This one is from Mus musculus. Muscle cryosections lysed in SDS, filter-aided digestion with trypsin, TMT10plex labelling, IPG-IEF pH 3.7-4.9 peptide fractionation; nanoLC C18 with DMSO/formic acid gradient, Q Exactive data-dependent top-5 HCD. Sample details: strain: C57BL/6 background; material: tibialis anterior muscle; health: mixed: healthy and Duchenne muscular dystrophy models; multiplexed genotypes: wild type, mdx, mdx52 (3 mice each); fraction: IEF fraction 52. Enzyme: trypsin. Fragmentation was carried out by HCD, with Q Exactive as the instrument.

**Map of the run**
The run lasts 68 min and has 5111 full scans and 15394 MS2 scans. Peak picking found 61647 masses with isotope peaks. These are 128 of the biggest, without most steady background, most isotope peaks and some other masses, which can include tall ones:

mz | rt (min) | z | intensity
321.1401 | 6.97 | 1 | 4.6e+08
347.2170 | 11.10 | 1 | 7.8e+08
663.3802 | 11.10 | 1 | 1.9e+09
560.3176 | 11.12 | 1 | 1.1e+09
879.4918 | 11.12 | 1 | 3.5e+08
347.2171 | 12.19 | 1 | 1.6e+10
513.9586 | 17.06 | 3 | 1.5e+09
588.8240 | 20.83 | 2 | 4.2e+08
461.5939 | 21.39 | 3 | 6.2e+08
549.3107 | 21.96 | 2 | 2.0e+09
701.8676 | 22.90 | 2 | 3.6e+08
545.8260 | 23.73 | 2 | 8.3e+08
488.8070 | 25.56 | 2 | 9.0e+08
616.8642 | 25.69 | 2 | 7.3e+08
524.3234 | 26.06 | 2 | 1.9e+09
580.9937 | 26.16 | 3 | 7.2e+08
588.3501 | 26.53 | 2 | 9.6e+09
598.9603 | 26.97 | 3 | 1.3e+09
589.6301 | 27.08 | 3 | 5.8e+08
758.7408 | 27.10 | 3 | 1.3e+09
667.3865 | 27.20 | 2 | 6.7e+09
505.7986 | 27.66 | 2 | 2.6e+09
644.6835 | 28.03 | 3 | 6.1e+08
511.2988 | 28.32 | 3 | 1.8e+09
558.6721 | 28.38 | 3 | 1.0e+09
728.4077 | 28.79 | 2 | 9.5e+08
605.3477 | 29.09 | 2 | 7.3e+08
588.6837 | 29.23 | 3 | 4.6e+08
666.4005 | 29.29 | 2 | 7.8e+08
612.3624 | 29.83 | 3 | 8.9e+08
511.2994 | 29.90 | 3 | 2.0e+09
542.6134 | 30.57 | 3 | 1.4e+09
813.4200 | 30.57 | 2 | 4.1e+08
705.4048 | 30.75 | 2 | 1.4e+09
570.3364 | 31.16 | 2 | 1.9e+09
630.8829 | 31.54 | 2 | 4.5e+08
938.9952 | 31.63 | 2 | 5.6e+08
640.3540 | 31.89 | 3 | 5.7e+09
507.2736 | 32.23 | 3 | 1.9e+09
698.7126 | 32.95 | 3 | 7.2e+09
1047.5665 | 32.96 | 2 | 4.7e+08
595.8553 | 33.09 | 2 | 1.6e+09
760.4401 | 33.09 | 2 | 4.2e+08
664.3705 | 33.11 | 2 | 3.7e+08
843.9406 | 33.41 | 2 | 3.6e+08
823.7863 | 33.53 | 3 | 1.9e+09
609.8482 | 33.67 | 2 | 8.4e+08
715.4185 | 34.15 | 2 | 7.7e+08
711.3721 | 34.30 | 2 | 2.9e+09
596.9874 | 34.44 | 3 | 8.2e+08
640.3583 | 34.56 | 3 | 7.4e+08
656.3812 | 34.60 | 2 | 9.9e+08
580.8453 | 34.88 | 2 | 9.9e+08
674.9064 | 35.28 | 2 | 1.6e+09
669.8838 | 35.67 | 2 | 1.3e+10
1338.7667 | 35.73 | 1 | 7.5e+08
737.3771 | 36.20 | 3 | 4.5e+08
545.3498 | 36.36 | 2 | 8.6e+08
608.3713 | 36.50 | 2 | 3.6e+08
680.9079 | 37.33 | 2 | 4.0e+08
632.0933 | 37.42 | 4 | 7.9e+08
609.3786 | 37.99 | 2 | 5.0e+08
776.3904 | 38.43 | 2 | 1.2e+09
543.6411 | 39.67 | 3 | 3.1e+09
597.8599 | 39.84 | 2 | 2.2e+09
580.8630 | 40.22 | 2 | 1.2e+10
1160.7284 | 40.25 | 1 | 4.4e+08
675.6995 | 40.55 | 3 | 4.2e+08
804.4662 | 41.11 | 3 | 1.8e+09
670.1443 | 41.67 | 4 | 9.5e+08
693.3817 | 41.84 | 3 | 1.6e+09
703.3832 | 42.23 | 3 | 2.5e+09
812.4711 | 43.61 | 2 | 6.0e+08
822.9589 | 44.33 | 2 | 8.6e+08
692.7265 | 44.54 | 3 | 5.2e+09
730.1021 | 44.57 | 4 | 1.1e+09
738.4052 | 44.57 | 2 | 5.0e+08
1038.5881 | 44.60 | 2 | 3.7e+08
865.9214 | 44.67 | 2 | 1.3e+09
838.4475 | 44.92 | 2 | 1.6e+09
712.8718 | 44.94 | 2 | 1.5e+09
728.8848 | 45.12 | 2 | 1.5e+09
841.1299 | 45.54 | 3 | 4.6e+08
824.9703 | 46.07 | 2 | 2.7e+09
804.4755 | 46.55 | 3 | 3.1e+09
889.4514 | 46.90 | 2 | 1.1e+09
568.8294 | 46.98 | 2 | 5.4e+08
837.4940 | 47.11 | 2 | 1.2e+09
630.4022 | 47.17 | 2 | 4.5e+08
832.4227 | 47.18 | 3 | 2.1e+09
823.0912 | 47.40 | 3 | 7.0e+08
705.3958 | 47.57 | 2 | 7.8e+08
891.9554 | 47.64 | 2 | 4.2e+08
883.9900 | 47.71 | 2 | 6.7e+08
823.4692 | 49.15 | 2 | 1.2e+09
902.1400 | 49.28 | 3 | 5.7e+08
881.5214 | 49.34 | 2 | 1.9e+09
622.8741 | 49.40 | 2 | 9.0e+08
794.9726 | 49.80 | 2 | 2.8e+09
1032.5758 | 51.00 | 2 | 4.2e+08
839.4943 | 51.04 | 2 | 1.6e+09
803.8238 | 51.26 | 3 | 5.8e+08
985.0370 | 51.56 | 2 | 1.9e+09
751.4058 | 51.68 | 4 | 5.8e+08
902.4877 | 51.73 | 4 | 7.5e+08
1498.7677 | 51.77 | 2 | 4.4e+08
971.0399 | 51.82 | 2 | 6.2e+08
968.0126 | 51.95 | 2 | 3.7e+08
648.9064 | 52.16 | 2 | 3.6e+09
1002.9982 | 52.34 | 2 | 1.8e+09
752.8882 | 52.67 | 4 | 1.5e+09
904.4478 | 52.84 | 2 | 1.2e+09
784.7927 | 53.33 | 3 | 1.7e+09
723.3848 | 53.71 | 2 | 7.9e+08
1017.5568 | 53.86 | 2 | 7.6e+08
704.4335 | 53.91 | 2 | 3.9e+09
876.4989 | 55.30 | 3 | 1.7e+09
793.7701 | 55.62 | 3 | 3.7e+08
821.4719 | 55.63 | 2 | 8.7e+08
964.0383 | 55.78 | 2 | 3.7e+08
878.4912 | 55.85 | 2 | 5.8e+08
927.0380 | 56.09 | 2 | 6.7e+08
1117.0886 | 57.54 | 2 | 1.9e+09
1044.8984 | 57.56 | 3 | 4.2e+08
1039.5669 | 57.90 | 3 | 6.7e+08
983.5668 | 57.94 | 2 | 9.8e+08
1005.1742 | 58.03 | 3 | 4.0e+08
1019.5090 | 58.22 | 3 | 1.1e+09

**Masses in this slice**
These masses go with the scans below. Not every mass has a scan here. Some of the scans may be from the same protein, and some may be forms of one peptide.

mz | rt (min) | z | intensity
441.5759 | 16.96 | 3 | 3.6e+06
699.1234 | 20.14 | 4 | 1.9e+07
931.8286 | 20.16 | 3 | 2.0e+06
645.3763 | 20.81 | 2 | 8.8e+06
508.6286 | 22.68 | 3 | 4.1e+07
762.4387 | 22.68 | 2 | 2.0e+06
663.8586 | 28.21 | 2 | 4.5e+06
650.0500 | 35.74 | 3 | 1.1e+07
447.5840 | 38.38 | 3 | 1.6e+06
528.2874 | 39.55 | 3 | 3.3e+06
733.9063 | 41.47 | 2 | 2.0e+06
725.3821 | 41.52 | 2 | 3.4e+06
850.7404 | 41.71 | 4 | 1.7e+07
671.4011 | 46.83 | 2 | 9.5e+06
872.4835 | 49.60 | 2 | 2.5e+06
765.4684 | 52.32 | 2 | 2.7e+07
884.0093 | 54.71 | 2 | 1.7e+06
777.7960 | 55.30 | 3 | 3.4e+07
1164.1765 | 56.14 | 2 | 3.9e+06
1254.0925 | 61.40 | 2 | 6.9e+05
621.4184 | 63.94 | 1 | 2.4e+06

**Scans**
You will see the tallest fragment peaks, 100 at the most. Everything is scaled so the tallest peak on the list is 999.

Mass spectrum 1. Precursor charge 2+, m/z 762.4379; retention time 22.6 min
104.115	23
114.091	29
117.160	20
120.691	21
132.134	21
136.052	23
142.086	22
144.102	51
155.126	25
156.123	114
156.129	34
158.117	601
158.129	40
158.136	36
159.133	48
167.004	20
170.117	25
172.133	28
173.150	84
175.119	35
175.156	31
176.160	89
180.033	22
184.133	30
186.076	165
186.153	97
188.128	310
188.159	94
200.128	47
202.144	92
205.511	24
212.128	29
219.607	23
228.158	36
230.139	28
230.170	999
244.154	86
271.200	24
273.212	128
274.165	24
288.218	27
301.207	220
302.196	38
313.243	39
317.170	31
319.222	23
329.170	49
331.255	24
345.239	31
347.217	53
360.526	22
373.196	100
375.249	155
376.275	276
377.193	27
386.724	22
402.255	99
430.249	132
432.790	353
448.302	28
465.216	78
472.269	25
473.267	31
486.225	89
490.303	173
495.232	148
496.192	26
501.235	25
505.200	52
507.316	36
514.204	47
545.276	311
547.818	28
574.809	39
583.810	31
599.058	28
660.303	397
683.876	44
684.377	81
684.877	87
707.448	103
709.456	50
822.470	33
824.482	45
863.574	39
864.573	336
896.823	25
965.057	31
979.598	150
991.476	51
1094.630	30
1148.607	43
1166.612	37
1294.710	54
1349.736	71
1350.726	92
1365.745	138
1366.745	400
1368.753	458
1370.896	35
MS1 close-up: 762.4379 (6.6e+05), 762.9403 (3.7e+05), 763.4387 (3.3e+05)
Best hit: [TMT6plex]-AEDDMK[TMT6plex]K[TMT6plex], probable, 95%
Fragment ions: tag ion = 230.170, a1 = 273.212, b1 = 301.207, y1 = 376.275, a2 = 402.255, b2 = 430.249, y4^2 = 490.303, b3 = 545.276, y5^2 = 547.818, b6^2 = 574.809, b4 = 660.303, y3 = 864.573, y4 = 979.598, y5 = 1094.630, b6 = 1148.607

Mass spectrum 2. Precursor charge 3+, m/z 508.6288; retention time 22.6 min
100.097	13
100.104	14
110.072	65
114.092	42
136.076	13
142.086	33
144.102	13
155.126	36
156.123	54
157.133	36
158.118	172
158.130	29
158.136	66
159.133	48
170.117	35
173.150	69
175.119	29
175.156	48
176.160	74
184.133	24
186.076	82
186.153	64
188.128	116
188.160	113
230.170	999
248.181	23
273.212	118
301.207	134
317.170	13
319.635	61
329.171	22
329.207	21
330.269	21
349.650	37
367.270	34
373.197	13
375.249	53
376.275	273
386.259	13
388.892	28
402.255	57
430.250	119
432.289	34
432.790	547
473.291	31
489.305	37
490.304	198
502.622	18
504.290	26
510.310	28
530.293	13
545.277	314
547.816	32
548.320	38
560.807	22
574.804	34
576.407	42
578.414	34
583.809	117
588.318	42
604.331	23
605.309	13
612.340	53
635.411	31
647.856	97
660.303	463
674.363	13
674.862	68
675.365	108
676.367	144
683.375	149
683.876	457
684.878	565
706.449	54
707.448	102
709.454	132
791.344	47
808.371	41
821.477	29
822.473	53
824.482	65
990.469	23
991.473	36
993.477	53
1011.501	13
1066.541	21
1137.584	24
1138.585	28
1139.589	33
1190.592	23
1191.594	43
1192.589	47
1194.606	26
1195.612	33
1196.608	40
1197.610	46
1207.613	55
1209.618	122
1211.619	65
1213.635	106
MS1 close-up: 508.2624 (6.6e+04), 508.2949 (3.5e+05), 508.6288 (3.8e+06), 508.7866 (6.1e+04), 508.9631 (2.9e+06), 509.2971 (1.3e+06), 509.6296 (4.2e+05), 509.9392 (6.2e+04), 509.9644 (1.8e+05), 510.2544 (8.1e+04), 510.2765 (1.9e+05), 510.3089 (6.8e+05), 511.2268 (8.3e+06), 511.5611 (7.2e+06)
Same neutral mass as scan 1, at another charge and at about the same time. Shared peaks include scan 1's b1, b2, b3, b4, b6^2, y1, y4^2 and y5^2.
Best hit: [TMT6plex]-AEDDMK[TMT6plex]K[TMT6plex], confident, 99%
Fragment ions: tag ion = 230.170, a1 = 273.212, b1 = 301.207, y2^2 = 367.270, y1 = 376.275, a2 = 402.255, b2 = 430.250, y3^2 = 432.790, y4^2 = 490.304, p-18^3 = 502.622, b3 = 545.277, y5^2 = 547.816, y5^2 13C = 548.320, b6^2 = 574.804, DMK[TMT6plex] internal = 604.331, y6^2 = 612.340, b4 = 660.303, b5 = 791.344

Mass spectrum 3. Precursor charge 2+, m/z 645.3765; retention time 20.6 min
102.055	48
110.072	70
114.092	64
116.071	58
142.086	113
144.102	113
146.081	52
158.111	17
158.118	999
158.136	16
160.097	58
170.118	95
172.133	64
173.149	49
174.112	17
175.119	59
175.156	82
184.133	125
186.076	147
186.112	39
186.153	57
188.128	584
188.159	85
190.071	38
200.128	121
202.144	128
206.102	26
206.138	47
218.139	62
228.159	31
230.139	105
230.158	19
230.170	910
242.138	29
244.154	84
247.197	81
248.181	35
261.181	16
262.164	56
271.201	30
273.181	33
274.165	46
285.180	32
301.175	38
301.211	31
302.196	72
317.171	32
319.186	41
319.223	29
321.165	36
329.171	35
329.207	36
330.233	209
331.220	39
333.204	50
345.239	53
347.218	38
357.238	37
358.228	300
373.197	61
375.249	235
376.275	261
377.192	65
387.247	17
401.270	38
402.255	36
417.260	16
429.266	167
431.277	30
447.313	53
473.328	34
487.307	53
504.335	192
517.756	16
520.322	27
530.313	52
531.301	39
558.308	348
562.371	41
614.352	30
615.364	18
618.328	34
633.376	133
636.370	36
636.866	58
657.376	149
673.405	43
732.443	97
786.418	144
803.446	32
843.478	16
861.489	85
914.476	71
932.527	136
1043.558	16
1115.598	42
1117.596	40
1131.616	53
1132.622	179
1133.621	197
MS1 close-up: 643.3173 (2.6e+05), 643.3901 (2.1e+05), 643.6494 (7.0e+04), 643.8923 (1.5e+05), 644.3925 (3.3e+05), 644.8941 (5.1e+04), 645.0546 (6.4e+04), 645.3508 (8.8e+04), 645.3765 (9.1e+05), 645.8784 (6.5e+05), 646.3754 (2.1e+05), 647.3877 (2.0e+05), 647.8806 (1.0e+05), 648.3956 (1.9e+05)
Best hit: [TMT6plex]-QAEVEQK[TMT6plex], confident, 99%
Fragment ions: imm E = 102.055, tag ion = 230.170, a1 = 330.233, b1 = 358.228, y1 = 376.275, a2 = 401.270, b2 = 429.266, y2-17 = 487.307, y2 = 504.335, a3 = 530.313, b3 = 558.308, y3-18 = 615.364, y3 = 633.376, p-18^2 = 636.370, p-17^2 = 636.866, b4 = 657.376, y4 = 732.443, b5 = 786.418, y5-18 = 843.478, y5 = 861.489, b6 = 914.476, y6 = 932.527

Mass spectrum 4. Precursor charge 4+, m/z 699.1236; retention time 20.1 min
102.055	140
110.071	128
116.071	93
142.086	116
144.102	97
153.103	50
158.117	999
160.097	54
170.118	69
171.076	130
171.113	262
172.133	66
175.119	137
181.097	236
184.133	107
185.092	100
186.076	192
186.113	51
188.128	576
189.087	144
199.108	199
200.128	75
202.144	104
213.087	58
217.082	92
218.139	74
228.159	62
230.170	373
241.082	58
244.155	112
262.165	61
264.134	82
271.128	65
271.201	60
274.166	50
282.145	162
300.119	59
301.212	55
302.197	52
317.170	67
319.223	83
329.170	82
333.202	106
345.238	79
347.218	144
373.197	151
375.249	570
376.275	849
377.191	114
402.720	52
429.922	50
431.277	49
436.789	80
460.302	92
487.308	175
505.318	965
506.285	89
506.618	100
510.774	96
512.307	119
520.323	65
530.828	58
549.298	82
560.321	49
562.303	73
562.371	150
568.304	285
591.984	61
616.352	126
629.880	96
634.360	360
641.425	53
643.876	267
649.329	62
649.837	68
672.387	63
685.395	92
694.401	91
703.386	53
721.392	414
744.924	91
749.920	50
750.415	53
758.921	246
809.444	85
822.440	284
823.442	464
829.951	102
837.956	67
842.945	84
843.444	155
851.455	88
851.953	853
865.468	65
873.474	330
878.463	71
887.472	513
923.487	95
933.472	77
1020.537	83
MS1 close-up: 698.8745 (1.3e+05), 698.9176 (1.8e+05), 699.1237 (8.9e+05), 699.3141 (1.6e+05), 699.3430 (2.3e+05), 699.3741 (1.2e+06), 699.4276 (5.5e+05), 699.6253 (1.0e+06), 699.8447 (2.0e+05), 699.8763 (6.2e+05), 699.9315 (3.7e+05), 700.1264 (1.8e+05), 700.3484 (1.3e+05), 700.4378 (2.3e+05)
Best hit: [TMT6plex]-RK[TMT6plex]ESTPETEEGAPTTSEEK[TMT6plex], confident, 99%
Fragment ions: imm E = 102.055, ST-18 internal = 171.076, TP-28 internal = 171.113, TP-18 internal = 181.097, ST internal = 189.087, TP internal = 199.108, ES internal = 217.082, tag ion = 230.170, y2-18^2 = 244.155, y1 = 376.275, y5-18^2 = 402.720, b3^2 = 436.789, y2-18 = 487.308, y2 = 505.318, b9^3 = 506.285, b9^3 13C = 506.618, y7^2 = 510.774, b5^2 = 530.828, b10^3 = 549.298, b11^3 = 568.304, b12^3 = 591.984, y3-18 = 616.352, y3 = 634.360, b7^2 = 643.876, b8-18^2 = 685.395, b8^2 = 694.401, y4-18 = 703.386, y4 = 721.392, b9-18^2 = 749.920, b9-17^2 = 750.415, b9^2 = 758.921, y5 = 822.440, b10^2 = 823.442, b11-18^2 = 842.945, b11-17^2 = 843.444, b11^2 = 851.953, b12-18^2 = 878.463, b12^2 = 887.472, y6 = 923.487, y7 = 1020.537

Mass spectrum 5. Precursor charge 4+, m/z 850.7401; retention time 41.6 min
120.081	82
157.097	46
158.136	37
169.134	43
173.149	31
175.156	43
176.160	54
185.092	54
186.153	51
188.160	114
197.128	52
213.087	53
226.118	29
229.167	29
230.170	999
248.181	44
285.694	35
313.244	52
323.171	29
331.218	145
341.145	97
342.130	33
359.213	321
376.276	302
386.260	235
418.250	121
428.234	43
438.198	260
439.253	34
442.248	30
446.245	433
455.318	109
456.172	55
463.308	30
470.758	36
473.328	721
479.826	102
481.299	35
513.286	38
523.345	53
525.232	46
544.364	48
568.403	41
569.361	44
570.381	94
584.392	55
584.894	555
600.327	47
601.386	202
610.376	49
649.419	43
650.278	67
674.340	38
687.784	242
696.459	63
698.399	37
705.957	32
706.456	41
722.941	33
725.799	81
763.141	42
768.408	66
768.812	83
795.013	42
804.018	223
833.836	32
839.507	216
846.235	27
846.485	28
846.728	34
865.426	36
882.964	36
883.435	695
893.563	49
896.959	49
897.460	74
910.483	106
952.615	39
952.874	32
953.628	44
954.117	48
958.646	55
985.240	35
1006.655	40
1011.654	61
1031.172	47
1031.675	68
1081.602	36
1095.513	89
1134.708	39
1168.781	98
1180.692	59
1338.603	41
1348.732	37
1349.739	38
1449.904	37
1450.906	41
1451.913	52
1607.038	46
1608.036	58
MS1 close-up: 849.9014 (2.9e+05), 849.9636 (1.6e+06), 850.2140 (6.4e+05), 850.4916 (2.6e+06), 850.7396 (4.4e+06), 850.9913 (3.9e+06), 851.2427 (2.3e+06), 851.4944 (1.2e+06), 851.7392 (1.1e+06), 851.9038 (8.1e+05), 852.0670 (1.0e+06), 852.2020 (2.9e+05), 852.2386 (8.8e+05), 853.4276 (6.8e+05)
Best hit: [TMT6plex]-ESPPQDPDENPK[TMT6plex]PVLEPLK[TMT6plex]GAPK[TMT6plex] picked at isotope +1, confident, 99%
Fragment ions: SP-28 internal = 157.097, PV-28 internal = 169.134, SP internal = 185.092, PV internal = 197.128, DP internal = 213.087, PQ internal = 226.118, tag ion = 230.170, PPQ internal = 323.171, a1 = 331.218, PQD internal = 341.145, PDE internal = 342.130, b1 = 359.213, y1 = 376.276, a2 = 418.250, b2-18 = 428.234, PPQD internal = 438.198, PVLE internal = 439.253, b2 = 446.245, y2-18 = 455.318, QDPD internal = 456.172, y2 = 473.328, y5^2 = 479.826, y3 = 544.364, PLK[TMT6plex] internal = 568.403, NPK[TMT6plex] internal = 569.361, y7^2 = 584.894, y4 = 601.386, y8^2 = 649.419, PPQDPD internal = 650.278, y13^3 = 687.784, PLK[TMT6plex]GA internal = 696.459, ENPK[TMT6plex] internal = 698.399, y9^2 = 705.957, y9^2 13C = 706.456, y14^3 = 725.799, b5 = 768.408, y15^3 = 768.812, y11-18^2 = 795.013, y11^2 = 804.018, y17^3 = 839.507, p-17^4 = 846.235, p-17^4 13C = 846.485, p-17^4 13C2 = 846.728, b6-18 = 865.426, b6 = 883.435, PK[TMT6plex]PVLE internal = 893.563, b12^2 = 896.959, b12^2 13C = 897.460, PDENPK[TMT6plex] internal = 910.483, y5 = 958.646, y21^3 = 985.240, y13^2 = 1031.172, y13^2 13C = 1031.675, b8 = 1095.513, y7 = 1168.781, b10 = 1338.603, y11 = 1607.038, y11 13C = 1608.036

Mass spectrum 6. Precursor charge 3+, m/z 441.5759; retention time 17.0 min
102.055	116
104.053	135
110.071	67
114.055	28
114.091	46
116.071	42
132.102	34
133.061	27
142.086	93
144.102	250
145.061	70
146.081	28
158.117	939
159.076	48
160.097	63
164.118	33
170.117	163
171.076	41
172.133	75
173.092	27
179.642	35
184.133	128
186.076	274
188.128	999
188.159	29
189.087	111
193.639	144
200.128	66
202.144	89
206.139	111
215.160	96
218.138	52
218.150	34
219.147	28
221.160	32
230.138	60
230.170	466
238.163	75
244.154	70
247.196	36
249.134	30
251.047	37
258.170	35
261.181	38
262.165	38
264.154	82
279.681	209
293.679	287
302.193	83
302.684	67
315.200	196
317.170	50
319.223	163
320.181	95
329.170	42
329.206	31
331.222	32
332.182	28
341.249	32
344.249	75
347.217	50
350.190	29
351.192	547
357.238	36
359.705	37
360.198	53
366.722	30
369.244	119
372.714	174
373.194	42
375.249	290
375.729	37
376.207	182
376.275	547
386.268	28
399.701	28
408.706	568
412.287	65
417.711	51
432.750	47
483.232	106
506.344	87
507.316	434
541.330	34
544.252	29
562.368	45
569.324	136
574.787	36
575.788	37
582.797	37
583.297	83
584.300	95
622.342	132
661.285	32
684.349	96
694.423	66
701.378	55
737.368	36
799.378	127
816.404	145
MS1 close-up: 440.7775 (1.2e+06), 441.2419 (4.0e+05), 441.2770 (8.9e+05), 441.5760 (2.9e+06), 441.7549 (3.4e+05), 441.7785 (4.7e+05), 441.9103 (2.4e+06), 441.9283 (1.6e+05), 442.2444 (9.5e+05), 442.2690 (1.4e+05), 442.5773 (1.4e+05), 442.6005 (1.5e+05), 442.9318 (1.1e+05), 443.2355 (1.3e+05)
Best hit: [TMT6plex]-RAEDDMK[TMT6plex], confident, 98%
Fragment ions: imm E = 102.055, imm M = 104.053, b1^2 = 193.639, tag ion = 230.170, b3^2 = 293.679, b4^2 = 351.192, y1 = 376.275, b1 = 386.268, b5-18^2 = 399.701, b5^2 = 408.706, y2 = 507.316, b3-17 = 569.324, y3 = 622.342, b4-17 = 684.349, b4 = 701.378, y4 = 737.368, b5-17 = 799.378, b5 = 816.404

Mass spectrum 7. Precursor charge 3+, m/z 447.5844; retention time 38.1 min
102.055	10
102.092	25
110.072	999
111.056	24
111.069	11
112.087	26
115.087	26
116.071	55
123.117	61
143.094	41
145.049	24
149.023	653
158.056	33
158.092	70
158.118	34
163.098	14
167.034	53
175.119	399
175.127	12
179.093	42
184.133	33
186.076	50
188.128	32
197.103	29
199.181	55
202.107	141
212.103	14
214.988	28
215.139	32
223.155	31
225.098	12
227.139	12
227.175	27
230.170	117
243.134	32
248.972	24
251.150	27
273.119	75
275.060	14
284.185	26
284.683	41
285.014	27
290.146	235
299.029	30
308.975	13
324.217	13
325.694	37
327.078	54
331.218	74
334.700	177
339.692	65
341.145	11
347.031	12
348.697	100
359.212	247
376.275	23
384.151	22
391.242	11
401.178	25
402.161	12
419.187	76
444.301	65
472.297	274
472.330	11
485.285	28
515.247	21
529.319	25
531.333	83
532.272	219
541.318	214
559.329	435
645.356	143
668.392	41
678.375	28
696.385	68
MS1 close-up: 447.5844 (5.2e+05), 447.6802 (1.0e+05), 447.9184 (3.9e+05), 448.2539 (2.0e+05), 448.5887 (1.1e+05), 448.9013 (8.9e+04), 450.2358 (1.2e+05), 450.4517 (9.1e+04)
Best hit: [TMT6plex]-ELSHLLEDR, confident, 99%
Fragment ions: imm E = 102.055, imm H = 110.072, imm R-17 = 112.087, y1-17 = 158.092, y1 = 175.119, SH-28 internal = 197.103, LL-28 internal = 199.181, LE-28 internal = 215.139, HL-28 internal = 223.155, SH internal = 225.098, LL internal = 227.175, tag ion = 230.170, LE internal = 243.134, HL internal = 251.150, y2-17 = 273.119, y2 = 290.146, a1 = 331.218, b4-18^2 = 339.692, b4^2 = 348.697, b1 = 359.212, y3-18 = 401.178, y3-17 = 402.161, y3 = 419.187, a2 = 444.301, b2 = 472.297, y4-17 = 515.247, a3 = 531.333, y4 = 532.272, b3-18 = 541.318, b3 = 559.329, y5 = 645.356, a4 = 668.392, b4-18 = 678.375, b4 = 696.385

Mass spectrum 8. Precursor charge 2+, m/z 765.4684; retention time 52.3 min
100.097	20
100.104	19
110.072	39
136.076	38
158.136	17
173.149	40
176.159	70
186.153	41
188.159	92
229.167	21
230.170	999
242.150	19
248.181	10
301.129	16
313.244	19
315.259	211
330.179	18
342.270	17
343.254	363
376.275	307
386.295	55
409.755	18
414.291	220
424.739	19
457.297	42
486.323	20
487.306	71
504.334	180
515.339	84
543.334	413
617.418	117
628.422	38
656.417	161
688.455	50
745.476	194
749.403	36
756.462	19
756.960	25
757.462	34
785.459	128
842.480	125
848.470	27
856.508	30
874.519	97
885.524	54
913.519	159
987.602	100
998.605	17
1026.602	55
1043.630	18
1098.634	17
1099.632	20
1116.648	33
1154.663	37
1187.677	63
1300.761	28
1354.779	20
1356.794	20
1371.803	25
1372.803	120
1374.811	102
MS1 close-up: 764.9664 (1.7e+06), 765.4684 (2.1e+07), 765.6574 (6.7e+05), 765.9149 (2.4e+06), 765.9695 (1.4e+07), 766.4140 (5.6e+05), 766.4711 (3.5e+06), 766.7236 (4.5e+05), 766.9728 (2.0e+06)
Best hit: [TMT6plex]-LAELEGALQK[TMT6plex], confident, 99%
Fragment ions: tag ion = 230.170, LQ internal = 242.150, a1 = 315.259, b1 = 343.254, y1 = 376.275, a2 = 386.295, b2 = 414.291, y2-18 = 486.323, y2-17 = 487.306, y2 = 504.334, a3 = 515.339, b3 = 543.334, y3 = 617.418, a4 = 628.422, b4 = 656.417, y4 = 688.455, y5 = 745.476, p-18^2 = 756.462, p-17^2 = 756.960, a5 = 757.462, b5 = 785.459, b6 = 842.480, y6-18 = 856.508, y6 = 874.519, a7 = 885.524, b7 = 913.519, y7 = 987.602, a8 = 998.605, b8 = 1026.602, y8-18 = 1098.634, y8-18 13C = 1099.632, y8 = 1116.648, b9 = 1154.663, y9 = 1187.677

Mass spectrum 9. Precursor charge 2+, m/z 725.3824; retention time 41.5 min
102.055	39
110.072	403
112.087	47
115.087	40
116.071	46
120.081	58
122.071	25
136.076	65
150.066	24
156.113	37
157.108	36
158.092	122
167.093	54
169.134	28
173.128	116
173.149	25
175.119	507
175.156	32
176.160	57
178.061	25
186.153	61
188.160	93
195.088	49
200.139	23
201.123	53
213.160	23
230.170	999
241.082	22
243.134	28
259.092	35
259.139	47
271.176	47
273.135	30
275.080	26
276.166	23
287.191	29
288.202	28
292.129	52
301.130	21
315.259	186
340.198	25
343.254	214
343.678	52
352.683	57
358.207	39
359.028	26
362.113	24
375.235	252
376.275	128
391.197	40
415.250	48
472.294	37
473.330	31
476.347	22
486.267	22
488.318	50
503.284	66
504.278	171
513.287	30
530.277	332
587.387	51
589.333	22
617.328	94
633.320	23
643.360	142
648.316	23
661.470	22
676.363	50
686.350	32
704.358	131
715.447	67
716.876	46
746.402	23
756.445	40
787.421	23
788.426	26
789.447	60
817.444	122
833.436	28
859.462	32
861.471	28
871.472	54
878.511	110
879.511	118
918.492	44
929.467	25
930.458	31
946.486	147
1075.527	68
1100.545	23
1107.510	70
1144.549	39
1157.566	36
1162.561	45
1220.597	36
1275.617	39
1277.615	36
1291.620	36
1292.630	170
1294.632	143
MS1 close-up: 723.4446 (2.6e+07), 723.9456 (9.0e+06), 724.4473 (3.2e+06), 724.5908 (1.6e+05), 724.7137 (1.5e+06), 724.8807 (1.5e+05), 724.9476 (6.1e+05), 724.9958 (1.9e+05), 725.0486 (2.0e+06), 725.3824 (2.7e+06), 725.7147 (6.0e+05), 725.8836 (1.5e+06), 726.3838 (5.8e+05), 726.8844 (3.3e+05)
Best hit: [TMT6plex]-LC[Carbamidomethyl]NSLEESIR, confident, 99%
Fragment ions: imm E = 102.055, imm R-17 = 112.087, y1-18 = 157.108, y1-17 = 158.092, y1 = 175.119, tag ion = 230.170, y2-17 = 271.176, y2 = 288.202, a1 = 315.259, b1 = 343.254, y3-17 = 358.207, C[Carbamidomethyl]NS internal = 362.113, y3 = 375.235, y4-18 = 486.267, b2 = 503.284, y4 = 504.278, a3 = 589.333, b3 = 617.328, y5 = 633.320, a4 = 676.363, b4-18 = 686.350, b4 = 704.358, p-17^2 = 716.876, y6 = 746.402, a5 = 789.447, b5 = 817.444, y7 = 833.436, a6 = 918.492, b6-17 = 929.467, y8-17 = 930.458, b6 = 946.486, b7 = 1075.527, y9 = 1107.510, b8-18 = 1144.549, b8 = 1162.561

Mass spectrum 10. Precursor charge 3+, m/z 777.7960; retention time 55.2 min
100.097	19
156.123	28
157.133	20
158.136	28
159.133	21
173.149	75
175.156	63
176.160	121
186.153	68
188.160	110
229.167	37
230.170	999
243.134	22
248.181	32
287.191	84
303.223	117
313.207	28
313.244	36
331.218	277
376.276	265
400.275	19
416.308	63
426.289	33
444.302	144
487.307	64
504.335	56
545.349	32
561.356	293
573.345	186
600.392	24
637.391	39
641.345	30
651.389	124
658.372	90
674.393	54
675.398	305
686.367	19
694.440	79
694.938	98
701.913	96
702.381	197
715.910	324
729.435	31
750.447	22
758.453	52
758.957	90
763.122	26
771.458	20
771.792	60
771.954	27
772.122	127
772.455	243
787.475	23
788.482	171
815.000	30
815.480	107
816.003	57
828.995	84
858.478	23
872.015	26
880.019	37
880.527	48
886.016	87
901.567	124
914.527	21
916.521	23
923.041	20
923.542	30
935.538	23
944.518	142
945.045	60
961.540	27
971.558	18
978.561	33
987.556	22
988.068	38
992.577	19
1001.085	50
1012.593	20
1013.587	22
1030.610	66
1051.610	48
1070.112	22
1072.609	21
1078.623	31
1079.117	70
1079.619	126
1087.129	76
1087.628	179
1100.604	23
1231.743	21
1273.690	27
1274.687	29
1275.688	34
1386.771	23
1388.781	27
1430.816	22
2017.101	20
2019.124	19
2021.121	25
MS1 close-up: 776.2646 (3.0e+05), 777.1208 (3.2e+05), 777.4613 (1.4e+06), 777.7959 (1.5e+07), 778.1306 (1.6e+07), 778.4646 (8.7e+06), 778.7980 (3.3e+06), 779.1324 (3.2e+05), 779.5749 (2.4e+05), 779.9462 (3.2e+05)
Best hit: [TMT6plex]-TIEELEK[TMT6plex]ELLNGQK[TMT6plex], confident, 99%
Fragment ions: tag ion = 230.170, IE internal = 243.134, a1 = 303.223, b1 = 331.218, y1 = 376.276, a2 = 416.308, b2-18 = 426.289, b2 = 444.302, y2-17 = 487.307, y2 = 504.335, a3 = 545.349, y3 = 561.356, b3 = 573.345, LEK[TMT6plex] internal = 600.392, b7^2 = 651.389, y4-17 = 658.372, a4 = 674.393, y4 = 675.398, y8^2 = 694.440, y8^2 13C = 694.938, b4 = 702.381, b8^2 = 715.910, ELEK[TMT6plex] internal = 729.435, y9-17^2 = 750.447, y9^2 = 758.957, y5-17 = 771.458, p-18^3 = 771.792, p-17^3 = 772.122, b9^2 = 772.455, y5 = 788.482, b10^2 = 828.995, y11^2 = 880.019, y11^2 13C = 880.527, b11^2 = 886.016, y6 = 901.567, b12^2 = 914.527, a6 = 916.521, y12-18^2 = 935.538, b6 = 944.518, b13^2 = 978.561, y13-17^2 = 992.577, y13^2 = 1001.085, y7-18 = 1012.593, y7-17 = 1013.587, y7 = 1030.610, b8 = 1430.816

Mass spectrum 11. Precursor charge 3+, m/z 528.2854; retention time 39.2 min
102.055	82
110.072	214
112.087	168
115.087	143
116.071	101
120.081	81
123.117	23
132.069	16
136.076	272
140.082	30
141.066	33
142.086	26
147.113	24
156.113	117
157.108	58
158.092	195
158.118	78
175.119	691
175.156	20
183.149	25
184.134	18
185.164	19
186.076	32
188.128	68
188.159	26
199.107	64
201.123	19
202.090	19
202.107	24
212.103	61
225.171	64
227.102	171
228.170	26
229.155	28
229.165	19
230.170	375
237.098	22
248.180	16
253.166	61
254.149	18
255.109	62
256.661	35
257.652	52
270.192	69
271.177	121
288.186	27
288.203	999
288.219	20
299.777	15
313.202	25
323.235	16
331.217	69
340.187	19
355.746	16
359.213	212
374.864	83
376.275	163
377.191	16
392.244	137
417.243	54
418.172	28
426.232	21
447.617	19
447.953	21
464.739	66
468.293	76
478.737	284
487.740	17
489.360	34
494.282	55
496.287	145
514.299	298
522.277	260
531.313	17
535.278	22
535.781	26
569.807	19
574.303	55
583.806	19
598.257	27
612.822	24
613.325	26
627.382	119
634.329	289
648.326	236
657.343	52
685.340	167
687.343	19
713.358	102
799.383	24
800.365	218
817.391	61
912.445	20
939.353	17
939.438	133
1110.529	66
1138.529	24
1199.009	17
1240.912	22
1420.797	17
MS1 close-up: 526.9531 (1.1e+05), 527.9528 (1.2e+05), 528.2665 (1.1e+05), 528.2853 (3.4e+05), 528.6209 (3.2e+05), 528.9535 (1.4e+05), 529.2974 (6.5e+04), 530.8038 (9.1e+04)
Best hit: [TMT6plex]-EYYDRIPELR, confident, 99%
Fragment ions: imm E = 102.055, imm R-17 = 112.087, imm Y = 136.076, y1-18 = 157.108, y1-17 = 158.092, y1 = 175.119, PE-28 internal = 199.107, PE internal = 227.102, tag ion = 230.170, y4^2 = 257.652, y2-18 = 270.192, y2-17 = 271.177, y2 = 288.203, a1 = 331.217, IPE internal = 340.187, b1 = 359.213, y6^2 = 392.244, y3 = 417.243, b5^2 = 478.737, a2 = 494.282, y4-18 = 496.287, y4 = 514.299, b2 = 522.277, b6^2 = 535.278, b6^2 13C = 535.781, b7^2 = 583.806, y9^2 = 612.822, y9^2 13C = 613.325, y5 = 627.382, b8^2 = 648.326, a3 = 657.343, b3 = 685.340, b4 = 800.365, b5-17 = 939.438

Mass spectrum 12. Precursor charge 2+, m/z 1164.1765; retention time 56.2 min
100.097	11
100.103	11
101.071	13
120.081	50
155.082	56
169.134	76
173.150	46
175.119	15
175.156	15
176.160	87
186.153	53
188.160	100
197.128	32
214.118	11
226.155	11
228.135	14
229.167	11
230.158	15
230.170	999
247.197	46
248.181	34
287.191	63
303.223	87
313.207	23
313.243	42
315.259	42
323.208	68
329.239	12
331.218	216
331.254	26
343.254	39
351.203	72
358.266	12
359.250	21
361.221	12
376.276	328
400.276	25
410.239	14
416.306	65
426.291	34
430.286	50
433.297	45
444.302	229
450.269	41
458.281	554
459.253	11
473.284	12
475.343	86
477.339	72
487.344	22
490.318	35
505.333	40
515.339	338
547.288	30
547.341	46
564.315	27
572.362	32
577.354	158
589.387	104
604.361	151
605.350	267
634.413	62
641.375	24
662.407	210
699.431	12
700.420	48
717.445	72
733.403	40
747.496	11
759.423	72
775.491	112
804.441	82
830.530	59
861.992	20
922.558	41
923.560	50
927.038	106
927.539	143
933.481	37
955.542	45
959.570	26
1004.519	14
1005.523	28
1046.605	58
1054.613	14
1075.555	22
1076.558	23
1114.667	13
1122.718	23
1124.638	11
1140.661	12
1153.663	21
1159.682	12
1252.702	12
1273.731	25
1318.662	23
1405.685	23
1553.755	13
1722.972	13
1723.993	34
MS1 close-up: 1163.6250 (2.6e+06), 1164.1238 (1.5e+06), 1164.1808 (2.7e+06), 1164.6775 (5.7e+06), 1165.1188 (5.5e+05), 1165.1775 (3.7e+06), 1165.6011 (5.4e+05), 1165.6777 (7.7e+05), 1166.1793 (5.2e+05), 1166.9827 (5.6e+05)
Best hit: [TMT6plex]-K[Succinyl]FPGPVVNLSEIQNVK[TMT6plex], probable, 90%
Fragment ions: imm Q = 101.071, imm F = 120.081, tag ion = 230.170, PGPV internal = 351.203, y1-18 = 358.266, y1-17 = 359.250, y1 = 376.276, PVVN internal = 410.239, a1 = 430.286, PGPVV internal = 450.269, b1 = 458.281, y2 = 475.343, PGPVVN internal = 564.315, y3-17 = 572.362, a2 = 577.354, y3 = 589.387, b2 = 605.350, b9^2 = 641.375, y4-18 = 699.431, y4-17 = 700.420, y4 = 717.445, b4 = 759.423, y5 = 830.530, b6 = 955.542, y6 = 959.570, y7 = 1046.605, b7 = 1054.613, y8 = 1159.682, y9 = 1273.731

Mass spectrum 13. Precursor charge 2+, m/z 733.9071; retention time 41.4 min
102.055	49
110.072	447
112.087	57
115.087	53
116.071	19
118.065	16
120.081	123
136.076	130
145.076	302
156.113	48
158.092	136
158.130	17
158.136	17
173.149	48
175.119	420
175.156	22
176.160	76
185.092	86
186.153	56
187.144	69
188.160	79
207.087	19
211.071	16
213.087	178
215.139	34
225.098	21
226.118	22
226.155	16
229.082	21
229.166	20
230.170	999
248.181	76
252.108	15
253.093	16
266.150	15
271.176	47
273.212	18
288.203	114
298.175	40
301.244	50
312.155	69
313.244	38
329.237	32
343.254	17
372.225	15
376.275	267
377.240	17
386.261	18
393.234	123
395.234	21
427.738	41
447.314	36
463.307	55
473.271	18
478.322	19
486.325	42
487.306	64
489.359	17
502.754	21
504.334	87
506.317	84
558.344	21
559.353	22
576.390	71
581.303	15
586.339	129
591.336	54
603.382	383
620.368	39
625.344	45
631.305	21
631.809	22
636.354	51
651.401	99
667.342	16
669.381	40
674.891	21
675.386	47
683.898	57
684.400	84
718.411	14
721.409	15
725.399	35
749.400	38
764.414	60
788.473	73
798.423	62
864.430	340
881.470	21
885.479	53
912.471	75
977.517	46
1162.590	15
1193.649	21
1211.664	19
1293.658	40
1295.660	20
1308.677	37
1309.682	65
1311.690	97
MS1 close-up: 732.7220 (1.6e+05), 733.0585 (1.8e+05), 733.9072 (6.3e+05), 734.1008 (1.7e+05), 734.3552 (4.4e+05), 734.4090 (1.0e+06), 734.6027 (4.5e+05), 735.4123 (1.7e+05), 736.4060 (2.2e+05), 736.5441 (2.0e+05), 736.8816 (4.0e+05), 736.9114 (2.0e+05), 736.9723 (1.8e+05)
Best hit: [TMT6plex]-QK[Succinyl]YDITTLR, probable, 90%
Fragment ions: imm R-17 = 112.087, imm Y = 136.076, y1-17 = 158.092, y1 = 175.119, tag ion = 230.170, y2-17 = 271.176, y2 = 288.203, y3-17 = 372.225, y4-17 = 473.271, a2 = 558.344, b7-18^2 = 581.303, b2 = 586.339, y5 = 603.382, y6 = 718.411, a3 = 721.409, p-17^2 = 725.399, b3 = 749.400, b4 = 864.430, y7 = 881.470, b5 = 977.517, b7-17 = 1162.590

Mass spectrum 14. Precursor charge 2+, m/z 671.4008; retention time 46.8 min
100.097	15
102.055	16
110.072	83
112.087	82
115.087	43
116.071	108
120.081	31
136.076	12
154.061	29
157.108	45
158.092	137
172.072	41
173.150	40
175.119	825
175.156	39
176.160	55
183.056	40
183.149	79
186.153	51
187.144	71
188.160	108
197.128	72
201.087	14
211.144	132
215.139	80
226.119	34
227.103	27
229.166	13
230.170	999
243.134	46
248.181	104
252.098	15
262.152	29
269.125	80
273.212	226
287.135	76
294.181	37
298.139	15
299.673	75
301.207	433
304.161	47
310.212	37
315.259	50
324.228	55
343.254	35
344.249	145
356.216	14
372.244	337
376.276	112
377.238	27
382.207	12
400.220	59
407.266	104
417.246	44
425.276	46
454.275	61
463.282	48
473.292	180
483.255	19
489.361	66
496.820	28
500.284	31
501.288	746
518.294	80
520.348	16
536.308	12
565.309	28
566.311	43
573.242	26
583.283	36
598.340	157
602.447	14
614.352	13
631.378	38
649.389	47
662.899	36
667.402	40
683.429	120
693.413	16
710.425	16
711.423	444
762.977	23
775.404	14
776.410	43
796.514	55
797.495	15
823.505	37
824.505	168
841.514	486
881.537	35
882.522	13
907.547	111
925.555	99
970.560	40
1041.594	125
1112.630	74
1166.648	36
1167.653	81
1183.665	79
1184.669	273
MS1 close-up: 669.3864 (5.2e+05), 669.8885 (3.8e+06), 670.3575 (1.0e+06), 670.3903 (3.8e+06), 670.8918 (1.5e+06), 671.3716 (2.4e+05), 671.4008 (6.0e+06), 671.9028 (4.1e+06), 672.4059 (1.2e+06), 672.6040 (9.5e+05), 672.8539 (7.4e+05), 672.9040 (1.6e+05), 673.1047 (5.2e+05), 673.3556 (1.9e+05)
Best hit: [TMT6plex]-AAEPLLTLER, confident, 99%
Fragment ions: imm E = 102.055, imm R-17 = 112.087, y1-18 = 157.108, y1-17 = 158.092, y1 = 175.119, PL-28 internal = 183.149, LT-28 internal = 187.144, LT-18 internal = 197.128, AE internal = 201.087, PL internal = 211.144, LT internal = 215.139, EP internal = 227.103, tag ion = 230.170, LE internal = 243.134, a1 = 273.212, y2-17 = 287.135, AEP internal = 298.139, b1 = 301.207, y2 = 304.161, PLL internal = 324.228, a2 = 344.249, b2 = 372.244, y3-17 = 400.220, y3 = 417.246, PLLT internal = 425.276, a3 = 473.292, y4-18 = 500.284, b3 = 501.288, y4 = 518.294, b4 = 598.340, y5-17 = 614.352, y5 = 631.378, PLLTLE internal = 667.402, a5 = 683.429, b5-18 = 693.413, b5 = 711.423, a6 = 796.514, y7-18 = 823.505, b6 = 824.505, y7 = 841.514, b7-18 = 907.547, b7 = 925.555, y8 = 970.560, y9 = 1041.594

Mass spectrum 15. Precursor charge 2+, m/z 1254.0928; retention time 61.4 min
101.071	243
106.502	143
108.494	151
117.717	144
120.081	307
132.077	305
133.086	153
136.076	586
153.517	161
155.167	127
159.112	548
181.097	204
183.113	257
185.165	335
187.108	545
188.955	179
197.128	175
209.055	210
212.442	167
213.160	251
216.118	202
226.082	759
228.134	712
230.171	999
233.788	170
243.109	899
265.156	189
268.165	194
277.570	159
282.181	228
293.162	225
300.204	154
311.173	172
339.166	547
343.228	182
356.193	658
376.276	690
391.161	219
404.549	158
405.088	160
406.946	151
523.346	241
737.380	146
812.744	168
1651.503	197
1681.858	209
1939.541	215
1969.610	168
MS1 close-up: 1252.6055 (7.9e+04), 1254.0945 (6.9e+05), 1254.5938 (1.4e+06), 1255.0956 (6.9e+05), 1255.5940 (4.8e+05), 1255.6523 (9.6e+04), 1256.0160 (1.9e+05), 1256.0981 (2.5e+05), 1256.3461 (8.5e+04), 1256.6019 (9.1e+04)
Best hit: no confident match

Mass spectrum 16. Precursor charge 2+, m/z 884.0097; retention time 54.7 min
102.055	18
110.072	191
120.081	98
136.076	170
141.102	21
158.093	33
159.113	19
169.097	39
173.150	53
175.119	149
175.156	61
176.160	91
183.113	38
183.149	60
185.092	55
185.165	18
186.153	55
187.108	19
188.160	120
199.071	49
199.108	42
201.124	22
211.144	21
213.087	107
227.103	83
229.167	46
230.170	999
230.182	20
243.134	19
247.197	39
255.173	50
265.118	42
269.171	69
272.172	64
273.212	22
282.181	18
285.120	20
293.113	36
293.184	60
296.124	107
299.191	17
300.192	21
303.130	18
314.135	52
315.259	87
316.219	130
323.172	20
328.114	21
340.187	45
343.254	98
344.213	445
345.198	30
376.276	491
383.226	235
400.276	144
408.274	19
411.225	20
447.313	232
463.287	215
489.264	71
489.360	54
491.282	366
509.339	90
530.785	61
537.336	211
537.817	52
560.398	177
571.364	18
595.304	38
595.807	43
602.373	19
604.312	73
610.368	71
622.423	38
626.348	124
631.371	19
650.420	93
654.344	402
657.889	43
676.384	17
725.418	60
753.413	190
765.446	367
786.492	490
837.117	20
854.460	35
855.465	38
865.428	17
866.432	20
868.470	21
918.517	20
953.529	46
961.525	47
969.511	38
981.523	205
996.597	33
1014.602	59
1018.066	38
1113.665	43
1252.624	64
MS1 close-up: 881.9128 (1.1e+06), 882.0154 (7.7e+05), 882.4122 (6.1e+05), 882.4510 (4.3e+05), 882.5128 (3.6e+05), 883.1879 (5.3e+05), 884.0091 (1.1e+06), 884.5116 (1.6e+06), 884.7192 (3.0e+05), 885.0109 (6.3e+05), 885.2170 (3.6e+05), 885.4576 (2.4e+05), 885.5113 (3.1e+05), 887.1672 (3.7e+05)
Best hit: [TMT6plex]-NFYVEVPELAK[TMT6plex], confident, 99%
Fragment ions: imm E = 102.055, imm F = 120.081, imm Y = 136.076, PE-28 internal = 199.108, PE internal = 227.103, tag ion = 230.170, EL internal = 243.134, a1 = 316.219, PEL internal = 340.187, b1 = 344.213, y1 = 376.276, PELA internal = 411.225, y2 = 447.313, a2 = 463.287, b2 = 491.282, y3 = 560.398, a3 = 626.348, b3 = 654.344, a4 = 725.418, b4 = 753.413, y5 = 786.492, b5-17 = 865.428, a6 = 953.529, b6 = 981.523, y7-18 = 996.597, y7 = 1014.602, y8 = 1113.665

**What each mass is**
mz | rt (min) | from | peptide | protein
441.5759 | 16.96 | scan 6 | [TMT6plex]-RAEDDMK[TMT6plex] | Tnnt3
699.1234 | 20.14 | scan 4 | [TMT6plex]-RK[TMT6plex]ESTPETEEGAPTTSEEK[TMT6plex] | Smpx
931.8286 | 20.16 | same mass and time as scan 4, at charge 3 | [TMT6plex]-RK[TMT6plex]ESTPETEEGAPTTSEEK[TMT6plex] | Smpx
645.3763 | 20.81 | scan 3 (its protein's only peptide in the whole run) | [TMT6plex]-QAEVEQK[TMT6plex] | Comtd1 (rests on one peptide)
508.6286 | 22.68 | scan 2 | [TMT6plex]-AEDDMK[TMT6plex]K[TMT6plex] | Tnnt3
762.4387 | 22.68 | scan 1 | [TMT6plex]-AEDDMK[TMT6plex]K[TMT6plex] | Tnnt3
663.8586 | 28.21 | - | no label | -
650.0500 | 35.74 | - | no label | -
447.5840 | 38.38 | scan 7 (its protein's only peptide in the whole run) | [TMT6plex]-ELSHLLEDR | Tango6 (rests on one peptide)
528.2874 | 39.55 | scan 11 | [TMT6plex]-EYYDRIPELR | Pygm
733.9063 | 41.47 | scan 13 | [TMT6plex]-QK[Succinyl]YDITTLR | Tnnt3
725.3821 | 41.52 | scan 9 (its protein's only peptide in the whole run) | [TMT6plex]-LC[Carbamidomethyl]NSLEESIR | Upf2 (rests on one peptide)
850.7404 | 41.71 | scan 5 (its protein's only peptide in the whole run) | [TMT6plex]-ESPPQDPDENPK[TMT6plex]PVLEPLK[TMT6plex]GAPK[TMT6plex] picked at isotope +1 | Obsl1 (rests on one peptide)
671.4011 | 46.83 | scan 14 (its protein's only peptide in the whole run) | [TMT6plex]-AAEPLLTLER | Nemf (rests on one peptide)
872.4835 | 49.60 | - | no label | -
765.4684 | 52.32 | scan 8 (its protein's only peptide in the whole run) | [TMT6plex]-LAELEGALQK[TMT6plex] | Krt85 (or a close relative), a contaminant (rests on one peptide)
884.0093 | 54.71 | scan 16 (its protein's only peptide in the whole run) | [TMT6plex]-NFYVEVPELAK[TMT6plex] | Ddx46 (rests on one peptide)
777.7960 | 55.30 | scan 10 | [TMT6plex]-TIEELEK[TMT6plex]ELLNGQK[TMT6plex] | Gpd1l
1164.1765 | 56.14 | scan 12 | [TMT6plex]-K[Succinyl]FPGPVVNLSEIQNVK[TMT6plex] | Smpx
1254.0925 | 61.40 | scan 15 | no label | -
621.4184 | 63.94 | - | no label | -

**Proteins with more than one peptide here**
- Scans 1, 2, 6 and 13: 3 peptides of Troponin T, fast skeletal muscle (Tnnt3, Q9QZ47). These scans cover residues 150-157 and 238-246 of its 272 residues.
- Scans 4 and 12: 2 peptides of Small muscular protein (Smpx, Q9DC77). These scans cover residues 33-51 and 59-74 of its 85 residues.